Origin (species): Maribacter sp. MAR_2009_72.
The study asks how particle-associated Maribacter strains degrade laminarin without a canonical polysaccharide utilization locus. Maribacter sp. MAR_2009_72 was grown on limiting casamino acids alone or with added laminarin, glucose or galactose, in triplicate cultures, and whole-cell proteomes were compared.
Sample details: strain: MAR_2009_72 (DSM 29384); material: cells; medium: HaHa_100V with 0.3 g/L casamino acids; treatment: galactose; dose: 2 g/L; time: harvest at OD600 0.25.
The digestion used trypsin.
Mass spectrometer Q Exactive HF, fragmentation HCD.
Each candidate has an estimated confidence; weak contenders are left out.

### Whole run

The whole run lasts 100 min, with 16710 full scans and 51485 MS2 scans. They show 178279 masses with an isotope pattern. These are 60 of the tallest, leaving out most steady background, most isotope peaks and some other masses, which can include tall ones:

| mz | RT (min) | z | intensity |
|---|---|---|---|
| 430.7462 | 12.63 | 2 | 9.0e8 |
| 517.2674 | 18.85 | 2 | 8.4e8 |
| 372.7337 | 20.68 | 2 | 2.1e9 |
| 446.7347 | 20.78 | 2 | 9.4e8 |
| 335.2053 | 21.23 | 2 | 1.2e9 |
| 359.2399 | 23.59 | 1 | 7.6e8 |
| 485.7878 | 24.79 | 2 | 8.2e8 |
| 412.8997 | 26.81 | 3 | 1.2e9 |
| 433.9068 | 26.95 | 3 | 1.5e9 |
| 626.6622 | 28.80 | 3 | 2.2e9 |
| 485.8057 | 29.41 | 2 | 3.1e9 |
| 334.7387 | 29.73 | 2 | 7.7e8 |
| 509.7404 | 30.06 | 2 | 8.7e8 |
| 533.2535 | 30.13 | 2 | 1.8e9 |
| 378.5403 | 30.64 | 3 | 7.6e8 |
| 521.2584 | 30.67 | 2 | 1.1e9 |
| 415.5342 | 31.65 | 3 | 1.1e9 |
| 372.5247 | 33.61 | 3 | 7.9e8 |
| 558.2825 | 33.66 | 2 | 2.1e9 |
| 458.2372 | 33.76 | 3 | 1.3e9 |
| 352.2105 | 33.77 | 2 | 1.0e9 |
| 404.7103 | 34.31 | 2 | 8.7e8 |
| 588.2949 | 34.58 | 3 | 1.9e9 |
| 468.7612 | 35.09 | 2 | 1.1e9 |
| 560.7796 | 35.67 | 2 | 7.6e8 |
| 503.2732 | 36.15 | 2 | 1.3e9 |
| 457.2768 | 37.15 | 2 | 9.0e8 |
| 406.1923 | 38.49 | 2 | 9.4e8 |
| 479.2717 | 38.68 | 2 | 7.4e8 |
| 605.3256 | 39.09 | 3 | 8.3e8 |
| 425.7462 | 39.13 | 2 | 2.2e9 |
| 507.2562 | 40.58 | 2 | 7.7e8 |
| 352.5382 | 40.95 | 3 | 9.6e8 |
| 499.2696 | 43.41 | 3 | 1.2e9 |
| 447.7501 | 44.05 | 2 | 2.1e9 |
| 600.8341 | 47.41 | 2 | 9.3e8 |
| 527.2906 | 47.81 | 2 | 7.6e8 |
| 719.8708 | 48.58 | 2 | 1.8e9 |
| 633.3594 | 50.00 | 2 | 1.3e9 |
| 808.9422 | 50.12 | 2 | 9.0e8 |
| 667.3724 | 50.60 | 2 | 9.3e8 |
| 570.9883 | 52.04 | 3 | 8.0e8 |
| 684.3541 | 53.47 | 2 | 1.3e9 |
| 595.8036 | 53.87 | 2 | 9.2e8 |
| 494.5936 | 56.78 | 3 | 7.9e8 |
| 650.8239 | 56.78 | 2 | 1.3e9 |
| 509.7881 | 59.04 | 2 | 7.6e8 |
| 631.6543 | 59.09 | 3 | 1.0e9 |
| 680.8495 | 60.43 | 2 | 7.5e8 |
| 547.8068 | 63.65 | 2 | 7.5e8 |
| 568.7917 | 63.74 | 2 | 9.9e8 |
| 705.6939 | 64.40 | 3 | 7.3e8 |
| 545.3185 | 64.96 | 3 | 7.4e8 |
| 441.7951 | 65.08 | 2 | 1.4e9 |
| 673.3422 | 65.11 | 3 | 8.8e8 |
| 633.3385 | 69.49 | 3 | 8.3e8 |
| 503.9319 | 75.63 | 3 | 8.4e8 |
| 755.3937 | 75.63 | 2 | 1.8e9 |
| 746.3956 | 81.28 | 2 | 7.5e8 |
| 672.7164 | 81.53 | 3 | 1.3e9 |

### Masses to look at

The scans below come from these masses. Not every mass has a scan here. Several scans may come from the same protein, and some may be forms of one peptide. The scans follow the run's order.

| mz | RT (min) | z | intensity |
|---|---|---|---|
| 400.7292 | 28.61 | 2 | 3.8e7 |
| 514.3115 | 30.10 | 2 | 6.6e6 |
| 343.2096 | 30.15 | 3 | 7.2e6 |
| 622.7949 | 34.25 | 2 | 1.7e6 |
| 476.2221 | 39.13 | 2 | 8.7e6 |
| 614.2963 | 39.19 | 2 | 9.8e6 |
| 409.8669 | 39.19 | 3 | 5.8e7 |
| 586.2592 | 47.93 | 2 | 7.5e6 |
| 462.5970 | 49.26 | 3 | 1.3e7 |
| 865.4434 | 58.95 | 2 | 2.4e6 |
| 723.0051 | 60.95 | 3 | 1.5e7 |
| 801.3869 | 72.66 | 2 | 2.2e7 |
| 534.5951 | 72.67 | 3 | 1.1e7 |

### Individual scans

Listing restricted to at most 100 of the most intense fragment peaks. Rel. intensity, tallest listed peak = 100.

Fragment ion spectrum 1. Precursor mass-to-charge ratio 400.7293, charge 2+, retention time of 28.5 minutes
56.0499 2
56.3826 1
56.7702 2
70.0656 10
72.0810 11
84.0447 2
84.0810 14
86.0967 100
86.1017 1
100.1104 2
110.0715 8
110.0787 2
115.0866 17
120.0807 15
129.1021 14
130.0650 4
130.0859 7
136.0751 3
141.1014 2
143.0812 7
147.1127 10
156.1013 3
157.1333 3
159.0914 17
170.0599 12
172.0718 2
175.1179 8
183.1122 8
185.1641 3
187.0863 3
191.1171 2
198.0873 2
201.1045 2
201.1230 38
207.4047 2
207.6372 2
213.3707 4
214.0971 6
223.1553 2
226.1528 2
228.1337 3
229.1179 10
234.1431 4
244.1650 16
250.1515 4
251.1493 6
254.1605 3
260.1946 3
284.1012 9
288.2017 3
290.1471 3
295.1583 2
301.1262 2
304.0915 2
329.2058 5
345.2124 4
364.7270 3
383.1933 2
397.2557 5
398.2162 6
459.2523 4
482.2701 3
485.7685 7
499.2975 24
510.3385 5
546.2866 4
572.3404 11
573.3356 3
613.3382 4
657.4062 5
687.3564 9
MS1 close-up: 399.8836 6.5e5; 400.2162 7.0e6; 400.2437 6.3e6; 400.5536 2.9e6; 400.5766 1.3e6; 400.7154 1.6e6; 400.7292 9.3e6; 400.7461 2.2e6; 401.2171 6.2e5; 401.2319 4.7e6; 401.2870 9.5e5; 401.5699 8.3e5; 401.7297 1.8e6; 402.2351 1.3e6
Candidate: LDINTPK (95%)
From: Homospermidine synthase (Spermidine-specific) (SAMN05192545_3116, A0ABY0UVL1, Maribacter dokdonensis)
Annotated peaks: imm(P) = 70.0656, imm(K-NH3) = 84.0810, imm(L/I) = 86.0967, y1-H2O = 129.1021, y1-NH3 = 130.0859, y1 = 147.1127, a2 = 201.1230, y2-H2O = 226.1528, int IN = 228.1337, b2 = 229.1179, y2 = 244.1650, y3 = 345.2124, y4 = 459.2523, y5 = 572.3404

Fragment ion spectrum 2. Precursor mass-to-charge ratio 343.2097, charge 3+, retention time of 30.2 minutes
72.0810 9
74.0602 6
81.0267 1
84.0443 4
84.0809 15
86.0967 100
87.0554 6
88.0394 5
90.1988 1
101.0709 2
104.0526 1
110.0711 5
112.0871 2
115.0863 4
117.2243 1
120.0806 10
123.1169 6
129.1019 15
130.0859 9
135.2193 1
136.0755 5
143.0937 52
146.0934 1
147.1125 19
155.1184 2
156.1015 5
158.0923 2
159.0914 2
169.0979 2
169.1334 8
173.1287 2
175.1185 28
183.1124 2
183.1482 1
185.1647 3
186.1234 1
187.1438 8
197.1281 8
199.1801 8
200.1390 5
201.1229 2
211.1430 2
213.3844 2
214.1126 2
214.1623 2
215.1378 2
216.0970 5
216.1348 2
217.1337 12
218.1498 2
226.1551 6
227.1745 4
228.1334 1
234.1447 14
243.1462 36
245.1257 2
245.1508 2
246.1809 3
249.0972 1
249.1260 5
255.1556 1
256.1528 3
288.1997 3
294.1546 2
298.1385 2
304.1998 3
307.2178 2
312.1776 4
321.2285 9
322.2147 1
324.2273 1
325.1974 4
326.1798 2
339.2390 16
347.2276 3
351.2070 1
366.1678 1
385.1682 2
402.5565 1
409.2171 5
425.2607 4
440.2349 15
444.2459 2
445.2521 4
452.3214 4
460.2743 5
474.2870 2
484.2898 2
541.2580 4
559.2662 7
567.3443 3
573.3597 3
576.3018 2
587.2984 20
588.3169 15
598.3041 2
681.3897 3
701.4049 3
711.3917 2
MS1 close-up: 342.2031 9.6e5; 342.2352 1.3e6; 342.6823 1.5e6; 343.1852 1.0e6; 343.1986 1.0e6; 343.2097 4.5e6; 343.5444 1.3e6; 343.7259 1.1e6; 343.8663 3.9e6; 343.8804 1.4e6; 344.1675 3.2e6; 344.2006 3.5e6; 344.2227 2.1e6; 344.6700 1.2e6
Candidate: KPLLDNLSK (99%)
Annotated peaks: y1^2+ = 74.0602, imm(K-NH3) = 84.0809, imm(L/I) = 86.0967, imm(N) = 87.0554, imm(D) = 88.0394, y1-H2O = 129.1019, y1-NH3 = 130.0859, y1 = 147.1125, y2-H2O = 216.1348, b4-NH3^2+ = 218.1498, b2 = 226.1551, y2 = 234.1447, b3-H2O = 321.2285, b3-NH3 = 322.2147, int PLL = 324.2273, b3 = 339.2390, y3 = 347.2276, y4-NH3 = 444.2459, b4 = 452.3214, y5-NH3 = 559.2662, b5 = 567.3443, y5 = 576.3018, b6 = 681.3897

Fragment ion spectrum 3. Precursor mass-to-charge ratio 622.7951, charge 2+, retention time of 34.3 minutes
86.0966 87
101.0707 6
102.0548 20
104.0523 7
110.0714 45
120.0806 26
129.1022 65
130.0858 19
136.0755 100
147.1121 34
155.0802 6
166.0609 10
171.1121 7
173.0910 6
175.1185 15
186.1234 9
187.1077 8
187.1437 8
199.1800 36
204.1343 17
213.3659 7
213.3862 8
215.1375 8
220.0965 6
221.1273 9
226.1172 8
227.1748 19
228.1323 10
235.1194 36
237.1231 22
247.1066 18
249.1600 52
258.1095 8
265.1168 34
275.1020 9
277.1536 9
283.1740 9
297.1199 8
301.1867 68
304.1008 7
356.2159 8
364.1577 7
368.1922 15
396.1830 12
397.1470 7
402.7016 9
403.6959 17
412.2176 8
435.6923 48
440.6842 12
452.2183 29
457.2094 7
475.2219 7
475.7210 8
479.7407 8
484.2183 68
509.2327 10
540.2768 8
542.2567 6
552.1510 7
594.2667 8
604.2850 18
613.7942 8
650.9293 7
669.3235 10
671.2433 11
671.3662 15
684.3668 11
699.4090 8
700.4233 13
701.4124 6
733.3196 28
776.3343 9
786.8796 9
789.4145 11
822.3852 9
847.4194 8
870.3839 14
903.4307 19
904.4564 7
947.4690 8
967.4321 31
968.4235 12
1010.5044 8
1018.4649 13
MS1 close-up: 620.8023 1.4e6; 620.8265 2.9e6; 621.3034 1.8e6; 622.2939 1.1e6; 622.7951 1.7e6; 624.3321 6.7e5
Candidate: YLPHEFM[Oxidation]YK via the M+1 peak (99%)
From: Homospermidine synthase (Spermidine-specific) (SAMN05192545_3116, A0ABY0UVL1, Maribacter dokdonensis)
Annotated peaks: imm(L/I) = 86.0966, imm(E) = 102.0548, imm(M) = 104.0523, imm(H) = 110.0714, imm(F) = 120.0806, y1-H2O = 129.1022, y1-NH3 = 130.0858, imm(Y) = 136.0755, y1 = 147.1121, int PH = 235.1194, a2 = 249.1600, b2 = 277.1536, int PHE = 364.1577, y6-CH4SO^2+ = 403.6959, y6^2+ = 435.6923, y7-CH4SO^2+ = 452.2183, y3 = 457.2094, y7^2+ = 484.2183, y4-CH4SO = 540.2768, y5-CH4SO = 669.3235, y5 = 733.3196, y6 = 870.3839, y7-CH4SO = 903.4307, y7 = 967.4321

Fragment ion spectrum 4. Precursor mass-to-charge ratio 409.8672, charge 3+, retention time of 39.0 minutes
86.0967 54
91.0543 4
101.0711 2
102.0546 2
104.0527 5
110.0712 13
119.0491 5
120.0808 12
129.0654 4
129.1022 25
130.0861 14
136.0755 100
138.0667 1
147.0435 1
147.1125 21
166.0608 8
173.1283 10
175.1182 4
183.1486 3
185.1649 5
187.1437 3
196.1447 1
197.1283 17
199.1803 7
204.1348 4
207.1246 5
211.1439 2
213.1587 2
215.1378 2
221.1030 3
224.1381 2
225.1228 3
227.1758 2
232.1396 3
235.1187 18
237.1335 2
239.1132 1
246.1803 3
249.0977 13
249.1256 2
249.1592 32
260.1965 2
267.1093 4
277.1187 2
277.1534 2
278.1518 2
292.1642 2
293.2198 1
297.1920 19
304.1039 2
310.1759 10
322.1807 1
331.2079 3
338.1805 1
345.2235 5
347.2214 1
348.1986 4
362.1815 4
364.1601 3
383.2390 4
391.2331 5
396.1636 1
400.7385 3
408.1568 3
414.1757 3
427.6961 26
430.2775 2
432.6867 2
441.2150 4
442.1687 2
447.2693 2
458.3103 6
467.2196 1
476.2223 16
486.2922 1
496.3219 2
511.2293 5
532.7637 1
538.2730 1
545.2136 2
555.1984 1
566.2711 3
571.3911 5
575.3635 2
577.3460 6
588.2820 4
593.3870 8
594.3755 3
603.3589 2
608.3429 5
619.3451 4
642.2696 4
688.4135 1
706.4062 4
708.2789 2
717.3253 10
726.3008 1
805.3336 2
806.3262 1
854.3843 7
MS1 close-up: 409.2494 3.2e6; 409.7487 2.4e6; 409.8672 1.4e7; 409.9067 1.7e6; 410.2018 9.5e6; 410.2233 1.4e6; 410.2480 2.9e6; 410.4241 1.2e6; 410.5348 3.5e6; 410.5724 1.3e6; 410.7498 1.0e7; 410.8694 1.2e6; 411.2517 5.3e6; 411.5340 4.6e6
Candidate: YLPHEFMYK (99%)
From: Homospermidine synthase (Spermidine-specific) (SAMN05192545_3116, A0ABY0UVL1, Maribacter dokdonensis)
Annotated peaks: imm(L/I) = 86.0967, imm(E) = 102.0546, imm(M) = 104.0527, imm(H) = 110.0712, imm(F) = 120.0808, y1-H2O = 129.1022, y1-NH3 = 130.0861, imm(Y) = 136.0755, y1 = 147.1125, int LP-CO = 183.1486, int PH-CO = 207.1246, int LP = 211.1439, int PH = 235.1187, int HE-CO = 239.1132, int HE-H2O = 249.0977, a2 = 249.1592, int HE = 267.1093, int EF = 277.1187, b2 = 277.1534, y2-H2O = 292.1642, y2 = 310.1759, int PHE = 364.1601, int HEF-H2O = 396.1636, int EFM = 408.1568, int HEF = 414.1757, y6^2+ = 427.6961, y3 = 441.2150, y7-H2O^2+ = 467.2196, y7^2+ = 476.2223, int PHEF = 511.2293, y8^2+ = 532.7637, int HEFM = 545.2136, y4 = 588.2820, int PHEFM = 642.2696, y5 = 717.3253, int PHEFMY = 805.3336, y6 = 854.3843

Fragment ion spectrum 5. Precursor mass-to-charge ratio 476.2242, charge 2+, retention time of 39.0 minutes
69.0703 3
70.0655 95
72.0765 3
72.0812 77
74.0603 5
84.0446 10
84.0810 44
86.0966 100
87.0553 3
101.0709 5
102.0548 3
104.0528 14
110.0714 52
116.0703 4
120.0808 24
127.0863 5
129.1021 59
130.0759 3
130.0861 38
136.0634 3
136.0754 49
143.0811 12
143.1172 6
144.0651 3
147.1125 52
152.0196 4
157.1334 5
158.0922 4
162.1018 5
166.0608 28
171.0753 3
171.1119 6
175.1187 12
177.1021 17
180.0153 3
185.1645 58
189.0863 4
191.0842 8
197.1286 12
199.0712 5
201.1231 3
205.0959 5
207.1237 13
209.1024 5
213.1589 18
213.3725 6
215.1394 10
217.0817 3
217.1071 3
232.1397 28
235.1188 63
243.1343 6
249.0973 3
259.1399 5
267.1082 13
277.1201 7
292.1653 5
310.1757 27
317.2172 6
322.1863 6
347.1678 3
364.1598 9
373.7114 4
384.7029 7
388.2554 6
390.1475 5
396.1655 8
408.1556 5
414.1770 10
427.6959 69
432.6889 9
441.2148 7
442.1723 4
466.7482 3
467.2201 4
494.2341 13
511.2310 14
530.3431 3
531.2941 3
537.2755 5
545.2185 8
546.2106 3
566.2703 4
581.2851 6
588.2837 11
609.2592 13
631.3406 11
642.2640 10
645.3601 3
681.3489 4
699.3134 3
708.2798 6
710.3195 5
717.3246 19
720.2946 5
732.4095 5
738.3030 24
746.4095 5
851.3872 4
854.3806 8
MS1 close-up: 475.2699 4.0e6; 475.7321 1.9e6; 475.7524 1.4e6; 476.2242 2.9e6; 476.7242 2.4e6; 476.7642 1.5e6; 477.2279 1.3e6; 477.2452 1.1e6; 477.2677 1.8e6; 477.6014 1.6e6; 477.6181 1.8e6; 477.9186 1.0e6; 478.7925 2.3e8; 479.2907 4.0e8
Compared with scan 4, the neutral mass is about 276.15 Da lighter. Shared peaks include that scan's y1, y2, y3, y4, y5, y6 and y6^2+.
Candidate: PHEFMYK (99%)
From: Homospermidine synthase (Spermidine-specific) (SAMN05192545_3116, A0ABY0UVL1, Maribacter dokdonensis)
Annotated peaks: imm(P) = 70.0655, imm(E-H2O) = 84.0446, imm(K-NH3) = 84.0810, imm(E) = 102.0548, imm(M) = 104.0528, imm(H) = 110.0714, imm(F) = 120.0808, y1-H2O = 129.1021, y1-NH3 = 130.0861, imm(Y) = 136.0754, y1 = 147.1125, a2 = 207.1237, b2-H2O = 217.1071, b2 = 235.1188, int HE-H2O = 249.0973, int HE = 267.1082, int EF = 277.1201, y2-H2O = 292.1653, y2 = 310.1757, b3 = 364.1598, int EFM-H2O = 390.1475, int HEF-H2O = 396.1655, int EFM = 408.1556, int HEF = 414.1770, y6^2+ = 427.6959, y3 = 441.2148, prec-H2O^2+ = 467.2201, b4 = 511.2310, int HEFM = 545.2185, y4 = 588.2837, b5 = 642.2640, y5-H2O = 699.3134, y5 = 717.3246, y6 = 854.3806

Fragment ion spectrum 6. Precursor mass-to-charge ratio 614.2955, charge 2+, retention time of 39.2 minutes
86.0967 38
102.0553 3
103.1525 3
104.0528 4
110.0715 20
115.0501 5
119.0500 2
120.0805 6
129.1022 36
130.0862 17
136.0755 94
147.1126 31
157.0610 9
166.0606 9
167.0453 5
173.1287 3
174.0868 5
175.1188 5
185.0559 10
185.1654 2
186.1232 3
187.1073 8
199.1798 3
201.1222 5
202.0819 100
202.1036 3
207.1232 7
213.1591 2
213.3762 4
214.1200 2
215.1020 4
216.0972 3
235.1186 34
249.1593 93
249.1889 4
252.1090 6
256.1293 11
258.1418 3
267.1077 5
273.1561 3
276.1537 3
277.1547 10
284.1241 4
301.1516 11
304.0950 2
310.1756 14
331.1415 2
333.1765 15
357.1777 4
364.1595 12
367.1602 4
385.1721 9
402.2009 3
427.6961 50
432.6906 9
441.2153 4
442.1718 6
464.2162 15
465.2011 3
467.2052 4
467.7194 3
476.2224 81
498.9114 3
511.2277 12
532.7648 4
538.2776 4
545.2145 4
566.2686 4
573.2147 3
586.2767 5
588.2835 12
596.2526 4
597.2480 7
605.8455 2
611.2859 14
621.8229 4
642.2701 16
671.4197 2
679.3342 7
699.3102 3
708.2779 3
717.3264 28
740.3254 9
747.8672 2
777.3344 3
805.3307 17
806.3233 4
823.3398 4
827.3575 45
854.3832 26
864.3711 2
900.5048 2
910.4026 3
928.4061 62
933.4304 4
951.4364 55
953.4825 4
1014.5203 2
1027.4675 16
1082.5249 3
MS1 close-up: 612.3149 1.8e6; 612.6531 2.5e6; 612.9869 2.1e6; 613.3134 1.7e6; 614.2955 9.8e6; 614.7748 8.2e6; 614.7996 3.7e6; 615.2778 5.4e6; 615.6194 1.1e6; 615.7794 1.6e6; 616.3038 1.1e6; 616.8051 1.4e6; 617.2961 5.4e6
The same neutral mass as scan 4, in a different charge state and at about the same time. The peaks in common include that scan's y2, y3, y4, y5, y6, y6^2+, y7^2+ and y8^2+.
Candidate: YLPHEFMYK (99%)
From: Homospermidine synthase (Spermidine-specific) (SAMN05192545_3116, A0ABY0UVL1, Maribacter dokdonensis)
Annotated peaks: imm(L/I) = 86.0967, imm(E) = 102.0553, imm(M) = 104.0528, imm(H) = 110.0715, imm(F) = 120.0805, y1-H2O = 129.1022, y1-NH3 = 130.0862, imm(Y) = 136.0755, y1 = 147.1126, int PH-CO = 207.1232, int PH = 235.1186, a2 = 249.1593, int HE = 267.1077, b2 = 277.1547, y2 = 310.1756, int PHE = 364.1595, y6^2+ = 427.6961, y3 = 441.2153, y7^2+ = 476.2224, int PHEF = 511.2277, y8^2+ = 532.7648, int HEFM = 545.2145, y4 = 588.2835, int PHEFM = 642.2701, y5-H2O = 699.3102, y5 = 717.3264, int PHEFMY = 805.3307, y6 = 854.3832, y7-H2O = 933.4304, y7 = 951.4364
Apparently also in the isolation window: SNVTSEFMGEK/2 at m/z 614.78, with b2 = 202.0819, y2 = 276.1537, b3 = 301.1516, y3 = 333.1765, b4 = 402.2009, y4 = 464.2162, y5 = 611.2859, y6 = 740.3254, y7 = 827.3575, y8 = 928.4061, y9 = 1027.4675

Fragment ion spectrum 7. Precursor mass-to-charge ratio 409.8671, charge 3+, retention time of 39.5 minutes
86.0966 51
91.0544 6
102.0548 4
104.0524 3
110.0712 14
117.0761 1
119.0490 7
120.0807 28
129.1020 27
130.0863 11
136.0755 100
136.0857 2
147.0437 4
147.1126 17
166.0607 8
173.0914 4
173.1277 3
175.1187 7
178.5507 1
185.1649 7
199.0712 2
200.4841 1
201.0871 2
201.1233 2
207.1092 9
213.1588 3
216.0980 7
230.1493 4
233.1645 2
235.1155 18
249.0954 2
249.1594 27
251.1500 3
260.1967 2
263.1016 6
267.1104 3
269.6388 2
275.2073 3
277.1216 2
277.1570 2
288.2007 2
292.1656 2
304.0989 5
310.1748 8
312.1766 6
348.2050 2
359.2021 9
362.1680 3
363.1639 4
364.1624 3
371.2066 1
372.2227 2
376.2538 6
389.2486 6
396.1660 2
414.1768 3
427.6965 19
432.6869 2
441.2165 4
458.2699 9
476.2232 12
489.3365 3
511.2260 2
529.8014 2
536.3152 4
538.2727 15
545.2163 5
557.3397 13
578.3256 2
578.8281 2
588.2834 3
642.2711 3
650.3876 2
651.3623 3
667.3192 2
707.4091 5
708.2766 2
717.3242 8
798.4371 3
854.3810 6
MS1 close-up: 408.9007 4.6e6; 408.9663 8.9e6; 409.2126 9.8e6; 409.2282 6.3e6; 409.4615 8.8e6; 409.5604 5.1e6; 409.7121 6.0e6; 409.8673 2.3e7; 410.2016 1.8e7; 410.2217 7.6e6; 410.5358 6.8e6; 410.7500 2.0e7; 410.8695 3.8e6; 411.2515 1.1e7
The same precursor as scan 4. The peaks in common include that scan's y1, y2, y3, y4, y5, y6, y6^2+ and y7^2+.
Candidate: YLPHEFMYK (99%)
From: Homospermidine synthase (Spermidine-specific) (SAMN05192545_3116, A0ABY0UVL1, Maribacter dokdonensis)
Annotated peaks: imm(L/I) = 86.0966, imm(E) = 102.0548, imm(M) = 104.0524, imm(H) = 110.0712, imm(F) = 120.0807, y1-H2O = 129.1020, y1-NH3 = 130.0863, imm(Y) = 136.0755, y1 = 147.1126, a2 = 249.1594, int HE = 267.1104, b2 = 277.1570, y2-H2O = 292.1656, y2 = 310.1748, int LPH = 348.2050, int PHE = 364.1624, int HEF-H2O = 396.1660, int HEF = 414.1768, y6^2+ = 427.6965, y3 = 441.2165, y7^2+ = 476.2232, int PHEF = 511.2260, int HEFM = 545.2163, y4 = 588.2834, int PHEFM = 642.2711, y5 = 717.3242, y6 = 854.3810

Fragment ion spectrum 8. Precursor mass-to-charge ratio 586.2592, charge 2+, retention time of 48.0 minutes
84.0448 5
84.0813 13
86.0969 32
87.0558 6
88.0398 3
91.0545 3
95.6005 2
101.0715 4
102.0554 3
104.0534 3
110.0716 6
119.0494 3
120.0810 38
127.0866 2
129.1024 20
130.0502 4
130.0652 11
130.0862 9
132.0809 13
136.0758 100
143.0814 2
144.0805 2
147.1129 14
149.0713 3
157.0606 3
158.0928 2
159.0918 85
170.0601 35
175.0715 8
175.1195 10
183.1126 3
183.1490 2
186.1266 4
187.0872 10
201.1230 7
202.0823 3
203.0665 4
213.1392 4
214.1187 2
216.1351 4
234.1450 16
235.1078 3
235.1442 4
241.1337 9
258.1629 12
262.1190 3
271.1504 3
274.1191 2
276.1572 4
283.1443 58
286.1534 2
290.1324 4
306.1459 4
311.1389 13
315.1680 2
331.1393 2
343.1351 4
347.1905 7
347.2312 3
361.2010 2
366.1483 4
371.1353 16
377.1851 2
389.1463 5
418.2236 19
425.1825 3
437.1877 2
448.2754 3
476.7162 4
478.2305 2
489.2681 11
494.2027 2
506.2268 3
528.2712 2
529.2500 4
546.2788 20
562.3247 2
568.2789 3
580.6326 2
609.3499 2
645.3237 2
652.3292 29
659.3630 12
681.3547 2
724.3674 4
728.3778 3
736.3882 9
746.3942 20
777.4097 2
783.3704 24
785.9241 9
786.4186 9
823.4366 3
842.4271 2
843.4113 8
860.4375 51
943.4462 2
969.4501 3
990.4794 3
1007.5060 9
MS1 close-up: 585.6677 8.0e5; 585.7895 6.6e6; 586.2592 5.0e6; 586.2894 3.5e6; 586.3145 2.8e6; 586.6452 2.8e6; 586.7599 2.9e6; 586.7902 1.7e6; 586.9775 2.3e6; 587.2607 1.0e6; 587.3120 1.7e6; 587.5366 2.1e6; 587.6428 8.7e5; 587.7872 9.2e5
Candidate: DSWMYAAAEK (99%)
From: Homospermidine synthase (Spermidine-specific) (SAMN05192545_3116, A0ABY0UVL1, Maribacter dokdonensis)
Annotated peaks: imm(E-H2O) = 84.0448, imm(K-NH3) = 84.0813, a1 = 88.0398, imm(E) = 102.0554, imm(M) = 104.0534, y1-H2O = 129.1024, y1-NH3 = 130.0862, imm(Y) = 136.0758, y1 = 147.1129, imm(W) = 159.0918, a2 = 175.0715, b2 = 203.0665, int AAA = 214.1187, y2 = 276.1572, int YAA = 306.1459, y3 = 347.1905, int MYA = 366.1483, b3-H2O = 371.1353, int YAAA = 377.1851, b3 = 389.1463, int MYAA = 437.1877, y8-NH3^2+ = 476.7162, y5 = 489.2681, y6 = 652.3292, y7 = 783.3704, y8 = 969.4501
Apparently also in the isolation window: YFNSIQGWR/2 at m/z 585.79, with y1 = 175.1195, b2 = 311.1389, y2 = 361.2010, b3 = 425.1825, y4 = 546.2788, y5 = 659.3630, y6 = 746.3942, y7 = 860.4375, y8 = 1007.5060

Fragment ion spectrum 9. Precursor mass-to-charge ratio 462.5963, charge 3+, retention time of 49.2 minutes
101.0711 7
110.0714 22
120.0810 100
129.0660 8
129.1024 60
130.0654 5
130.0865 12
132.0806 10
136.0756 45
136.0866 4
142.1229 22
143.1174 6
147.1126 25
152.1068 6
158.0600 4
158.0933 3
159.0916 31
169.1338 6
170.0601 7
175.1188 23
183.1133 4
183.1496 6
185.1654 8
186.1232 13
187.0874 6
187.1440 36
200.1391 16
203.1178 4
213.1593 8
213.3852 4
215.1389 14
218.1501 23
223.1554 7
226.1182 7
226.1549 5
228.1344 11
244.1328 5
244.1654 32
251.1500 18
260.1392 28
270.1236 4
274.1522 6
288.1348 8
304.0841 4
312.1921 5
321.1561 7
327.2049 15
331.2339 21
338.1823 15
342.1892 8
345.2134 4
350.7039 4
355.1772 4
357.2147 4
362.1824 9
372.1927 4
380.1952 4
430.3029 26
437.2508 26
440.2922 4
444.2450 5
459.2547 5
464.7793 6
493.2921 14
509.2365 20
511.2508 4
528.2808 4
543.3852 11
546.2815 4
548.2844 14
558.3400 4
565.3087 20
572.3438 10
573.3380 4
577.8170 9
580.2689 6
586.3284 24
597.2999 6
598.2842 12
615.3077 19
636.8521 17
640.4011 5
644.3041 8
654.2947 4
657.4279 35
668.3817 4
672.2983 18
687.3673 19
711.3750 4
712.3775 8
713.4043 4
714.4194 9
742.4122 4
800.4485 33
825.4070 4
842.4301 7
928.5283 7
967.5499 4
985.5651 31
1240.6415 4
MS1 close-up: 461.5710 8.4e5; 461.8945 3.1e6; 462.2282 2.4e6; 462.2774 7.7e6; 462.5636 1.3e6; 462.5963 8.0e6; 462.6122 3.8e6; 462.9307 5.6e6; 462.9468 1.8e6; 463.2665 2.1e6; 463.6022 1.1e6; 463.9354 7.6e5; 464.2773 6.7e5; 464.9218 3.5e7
Compared with scan 1, the neutral mass is about 585.32 Da heavier. The peaks in common include scan 1's y1, y2, y3, y4 and y5.
Candidate: ITWGKLDINTPK (99%)
From: Homospermidine synthase (Spermidine-specific) (SAMN05192545_3116, A0ABY0UVL1, Maribacter dokdonensis)
Annotated peaks: y1-H2O = 129.1024, y1-NH3 = 130.0865, y1 = 147.1126, imm(W) = 159.0916, a2 = 187.1440, b2 = 215.1389, y2-H2O = 226.1549, y2 = 244.1654, y3-H2O = 327.2049, y3 = 345.2134, int KLD = 357.2147, y4 = 459.2547, y8^2+ = 464.7793, y9^2+ = 493.2921, a5 = 558.3400, y5 = 572.3438, y10-NH3^2+ = 577.8170, b5 = 586.3284, y11^2+ = 636.8521, y6 = 687.3673, y7 = 800.4485, y9-H2O = 967.5499, y9 = 985.5651
Apparently also in the isolation window: HLEEYFQVYR/3 at m/z 461.90, with y1 = 175.1188, b2 = 251.1500, y2 = 338.1823, b3 = 380.1952, y3 = 437.2508, b4 = 509.2365, y4 = 565.3087, b5 = 672.2983, y5 = 712.3775

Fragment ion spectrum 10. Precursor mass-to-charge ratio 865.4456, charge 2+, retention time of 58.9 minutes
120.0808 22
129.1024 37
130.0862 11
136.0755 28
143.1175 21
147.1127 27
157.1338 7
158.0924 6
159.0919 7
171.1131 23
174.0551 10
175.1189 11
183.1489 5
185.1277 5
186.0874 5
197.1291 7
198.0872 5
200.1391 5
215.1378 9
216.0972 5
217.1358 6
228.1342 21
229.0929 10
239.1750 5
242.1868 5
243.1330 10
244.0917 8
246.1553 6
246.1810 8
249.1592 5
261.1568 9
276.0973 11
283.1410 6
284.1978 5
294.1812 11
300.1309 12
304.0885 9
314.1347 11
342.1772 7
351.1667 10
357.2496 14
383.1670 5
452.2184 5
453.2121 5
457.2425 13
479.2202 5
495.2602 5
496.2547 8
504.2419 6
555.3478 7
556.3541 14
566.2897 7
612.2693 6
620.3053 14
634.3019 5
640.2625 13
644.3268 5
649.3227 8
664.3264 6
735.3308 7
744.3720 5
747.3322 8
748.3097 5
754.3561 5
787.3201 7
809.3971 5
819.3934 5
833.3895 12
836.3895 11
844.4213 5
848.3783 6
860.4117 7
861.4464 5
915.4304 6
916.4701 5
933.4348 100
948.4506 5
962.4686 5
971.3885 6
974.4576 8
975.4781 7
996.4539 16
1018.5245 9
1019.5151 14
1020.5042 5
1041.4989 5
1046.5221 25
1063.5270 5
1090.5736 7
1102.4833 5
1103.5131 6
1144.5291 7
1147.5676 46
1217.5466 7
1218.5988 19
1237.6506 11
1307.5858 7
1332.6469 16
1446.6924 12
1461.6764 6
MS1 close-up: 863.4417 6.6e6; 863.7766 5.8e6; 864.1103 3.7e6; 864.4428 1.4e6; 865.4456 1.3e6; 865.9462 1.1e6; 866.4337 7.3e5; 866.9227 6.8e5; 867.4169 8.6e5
Candidate: AVINNATLPTDYYFK (99%)
From: WD40-like Beta Propeller Repeat (SAMN05192540_0268, A0A1H4JBH8, Maribacter dokdonensis)
Annotated peaks: imm(F) = 120.0808, y1-H2O = 129.1024, y1-NH3 = 130.0862, imm(Y) = 136.0755, a2 = 143.1175, y1 = 147.1127, int NA-CO = 158.0924, b2 = 171.1131, int NA = 186.0874, int TL-H2O = 197.1291, int IN-CO = 200.1391, int TL = 215.1378, int IN = 228.1342, int NN = 229.0929, b3 = 284.1978, y2 = 294.1812, int NNA = 300.1309, int PTD = 314.1347, int INN = 342.1772, y3 = 457.2425, b5-NH3 = 495.2602, b6-NH3 = 566.2897, y4 = 620.3053, int PTDYY = 640.2625, y5 = 735.3308, y6 = 836.3895, y7-H2O = 915.4304, y7 = 933.4348, y8 = 1046.5221, y9 = 1147.5676, y10 = 1218.5988, y11 = 1332.6469, y12 = 1446.6924

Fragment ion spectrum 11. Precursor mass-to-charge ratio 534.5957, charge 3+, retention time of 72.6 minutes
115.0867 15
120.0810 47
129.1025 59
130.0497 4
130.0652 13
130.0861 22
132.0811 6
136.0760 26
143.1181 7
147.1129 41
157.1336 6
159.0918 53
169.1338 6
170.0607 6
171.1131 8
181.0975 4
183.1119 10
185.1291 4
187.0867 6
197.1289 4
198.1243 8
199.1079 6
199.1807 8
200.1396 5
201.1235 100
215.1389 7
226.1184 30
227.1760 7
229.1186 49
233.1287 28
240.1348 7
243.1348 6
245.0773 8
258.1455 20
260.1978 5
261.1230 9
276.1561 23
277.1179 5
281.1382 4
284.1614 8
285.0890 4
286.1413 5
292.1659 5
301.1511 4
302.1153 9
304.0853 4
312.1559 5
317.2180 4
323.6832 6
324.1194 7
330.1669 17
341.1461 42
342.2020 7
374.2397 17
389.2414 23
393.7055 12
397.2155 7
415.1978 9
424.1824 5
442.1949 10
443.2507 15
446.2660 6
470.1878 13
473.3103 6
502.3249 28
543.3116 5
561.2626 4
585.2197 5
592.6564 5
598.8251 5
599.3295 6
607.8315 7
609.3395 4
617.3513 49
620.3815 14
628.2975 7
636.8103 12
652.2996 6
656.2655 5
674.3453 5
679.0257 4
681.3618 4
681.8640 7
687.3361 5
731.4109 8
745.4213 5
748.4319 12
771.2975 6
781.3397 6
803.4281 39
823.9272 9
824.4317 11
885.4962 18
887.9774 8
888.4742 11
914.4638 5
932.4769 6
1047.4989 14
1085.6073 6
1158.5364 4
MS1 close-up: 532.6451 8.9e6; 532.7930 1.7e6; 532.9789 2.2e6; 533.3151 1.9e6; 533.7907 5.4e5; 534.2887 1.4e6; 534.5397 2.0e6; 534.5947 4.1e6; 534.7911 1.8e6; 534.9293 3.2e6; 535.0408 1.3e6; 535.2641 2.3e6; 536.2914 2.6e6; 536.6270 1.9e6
Candidate: DLTPQDEWDLLEK (99%)
From: Homospermidine synthase (Spermidine-specific) (SAMN05192545_3116, A0ABY0UVL1, Maribacter dokdonensis)
Annotated peaks: y1-H2O = 129.1025, y1-NH3 = 130.0861, y1 = 147.1129, imm(W) = 159.0918, int TP-CO = 171.1131, int TP-H2O = 181.0975, int PQ-CO = 198.1243, int TP = 199.1079, int LL-CO = 199.1807, a2 = 201.1235, int LT = 215.1389, int PQ = 226.1184, int LL = 227.1760, b2 = 229.1186, int LE = 243.1348, int DE = 245.0773, y2-H2O = 258.1455, y2 = 276.1561, int WD = 302.1153, b3-H2O = 312.1559, b3 = 330.1669, int PQD = 341.1461, int DLL = 342.2020, y3 = 389.2414, y6-NH3^2+ = 393.7055, int WDL = 415.1978, int TPQD = 442.1949, int PQDE = 470.1878, y4 = 502.3249, y5 = 617.3513, y10-NH3^2+ = 628.2975, y10^2+ = 636.8103, b6-H2O = 652.2996, int PQDEW = 656.2655, y11^2+ = 687.3361, int PQDEWD = 771.2975, b7-H2O = 781.3397, y6 = 803.4281, y7-H2O = 914.4638, y7 = 932.4769, y8 = 1047.4989, y9-NH3 = 1158.5364
Apparently also in the isolation window: VPYKGDLFESIHQFVGGLK/4 at m/z 534.29, with b2 = 197.1289, y2 = 260.1978, y3 = 317.2180, y4 = 374.2397, y5 = 473.3103, y6 = 620.3815, y7 = 748.4319, y8 = 885.4962, y10 = 1085.6073

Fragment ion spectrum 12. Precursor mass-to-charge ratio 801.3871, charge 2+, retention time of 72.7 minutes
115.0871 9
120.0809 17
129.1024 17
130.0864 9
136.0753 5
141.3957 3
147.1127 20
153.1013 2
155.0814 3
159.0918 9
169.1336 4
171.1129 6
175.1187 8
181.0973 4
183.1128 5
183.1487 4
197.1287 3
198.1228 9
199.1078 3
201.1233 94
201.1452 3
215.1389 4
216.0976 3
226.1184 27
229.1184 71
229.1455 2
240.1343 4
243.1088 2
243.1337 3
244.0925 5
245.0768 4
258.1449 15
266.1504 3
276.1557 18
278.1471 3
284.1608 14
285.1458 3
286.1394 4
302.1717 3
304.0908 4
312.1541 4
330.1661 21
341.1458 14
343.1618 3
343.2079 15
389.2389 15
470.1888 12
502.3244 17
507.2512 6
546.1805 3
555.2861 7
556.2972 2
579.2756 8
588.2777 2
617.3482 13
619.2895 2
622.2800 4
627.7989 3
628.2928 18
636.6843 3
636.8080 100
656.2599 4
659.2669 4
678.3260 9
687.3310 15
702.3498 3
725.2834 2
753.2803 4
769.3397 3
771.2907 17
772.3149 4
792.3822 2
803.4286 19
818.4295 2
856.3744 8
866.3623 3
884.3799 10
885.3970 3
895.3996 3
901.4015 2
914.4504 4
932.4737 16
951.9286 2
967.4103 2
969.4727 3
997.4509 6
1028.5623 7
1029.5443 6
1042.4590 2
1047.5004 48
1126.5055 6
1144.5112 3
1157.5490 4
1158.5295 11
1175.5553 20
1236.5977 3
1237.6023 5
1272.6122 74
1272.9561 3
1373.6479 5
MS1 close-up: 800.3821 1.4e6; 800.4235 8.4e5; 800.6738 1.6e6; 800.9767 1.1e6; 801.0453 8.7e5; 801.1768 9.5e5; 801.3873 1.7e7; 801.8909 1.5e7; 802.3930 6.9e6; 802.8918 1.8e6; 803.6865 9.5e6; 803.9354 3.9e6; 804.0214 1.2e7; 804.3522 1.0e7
The same neutral mass as scan 11, in a different charge state and at about the same time. Recurring here: that scan's y3, y4, y5, y6, y7, y8, y10^2+ and y11^2+.
Candidate: DLTPQDEWDLLEK (99%)
From: Homospermidine synthase (Spermidine-specific) (SAMN05192545_3116, A0ABY0UVL1, Maribacter dokdonensis)
Annotated peaks: y1-H2O = 129.1024, y1-NH3 = 130.0864, y1 = 147.1127, imm(W) = 159.0918, int TP-CO = 171.1129, int TP-H2O = 181.0973, int LT-H2O = 197.1287, int PQ-CO = 198.1228, int TP = 199.1078, a2 = 201.1233, int LT = 215.1389, int QD-CO = 216.0976, int PQ = 226.1184, b2 = 229.1184, int LE = 243.1337, int QD = 244.0925, int DE = 245.0768, y2-H2O = 258.1449, y2 = 276.1557, a3 = 302.1717, b3-H2O = 312.1541, b3 = 330.1661, int PQD = 341.1458, y3 = 389.2389, int PQDE = 470.1888, y4 = 502.3244, int DEWD = 546.1805, y9-H2O^2+ = 579.2756, y9^2+ = 588.2777, y5 = 617.3482, y10-H2O^2+ = 627.7989, y10-NH3^2+ = 628.2928, y10^2+ = 636.8080, y11-H2O^2+ = 678.3260, y11^2+ = 687.3310, int PQDEWD = 771.2907, prec-H2O^2+ = 792.3822, y6 = 803.4286, y7-H2O = 914.4504, y7 = 932.4737, b8-H2O = 967.4103, y8 = 1047.5004, y9-H2O = 1157.5490, y9-NH3 = 1158.5295, y9 = 1175.5553, y10 = 1272.6122, y11 = 1373.6479

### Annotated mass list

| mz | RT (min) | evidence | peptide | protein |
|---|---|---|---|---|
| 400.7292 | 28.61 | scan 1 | LDINTPK | Homospermidine synthase (Spermidine-specific) (A0ABY0UVL1) |
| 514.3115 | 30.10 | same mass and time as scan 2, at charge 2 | KPLLDNLSK | - |
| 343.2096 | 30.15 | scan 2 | KPLLDNLSK | - |
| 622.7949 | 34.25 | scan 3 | YLPHEFM[Oxidation]YK via the M+1 peak | Homospermidine synthase (Spermidine-specific) (A0ABY0UVL1) |
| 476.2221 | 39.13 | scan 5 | PHEFMYK | Homospermidine synthase (Spermidine-specific) (A0ABY0UVL1) |
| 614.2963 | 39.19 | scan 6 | YLPHEFMYK | Homospermidine synthase (Spermidine-specific) (A0ABY0UVL1) |
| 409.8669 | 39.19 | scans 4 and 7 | YLPHEFMYK | Homospermidine synthase (Spermidine-specific) (A0ABY0UVL1) |
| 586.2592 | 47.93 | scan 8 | DSWMYAAAEK | Homospermidine synthase (Spermidine-specific) (A0ABY0UVL1) |
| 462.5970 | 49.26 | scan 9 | ITWGKLDINTPK | Homospermidine synthase (Spermidine-specific) (A0ABY0UVL1) |
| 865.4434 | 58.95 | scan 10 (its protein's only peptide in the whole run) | AVINNATLPTDYYFK | WD40-like Beta Propeller Repeat (A0A1H4JBH8) (rests on one peptide) |
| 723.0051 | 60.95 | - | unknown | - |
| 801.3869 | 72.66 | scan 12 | DLTPQDEWDLLEK | Homospermidine synthase (Spermidine-specific) (A0ABY0UVL1) |
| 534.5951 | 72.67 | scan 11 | DLTPQDEWDLLEK | Homospermidine synthase (Spermidine-specific) (A0ABY0UVL1) |

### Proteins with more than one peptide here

- Scans 1, 3, 4, 5, 6, 7, 8, 9, 11 and 12: 6 peptides of Homospermidine synthase (Spermidine-specific) (SAMN05192545_3116, A0ABY0UVL1, Maribacter dokdonensis). These scans cover residues 98-110, 147-155, 172-181 and 293-304 of its 325 residues.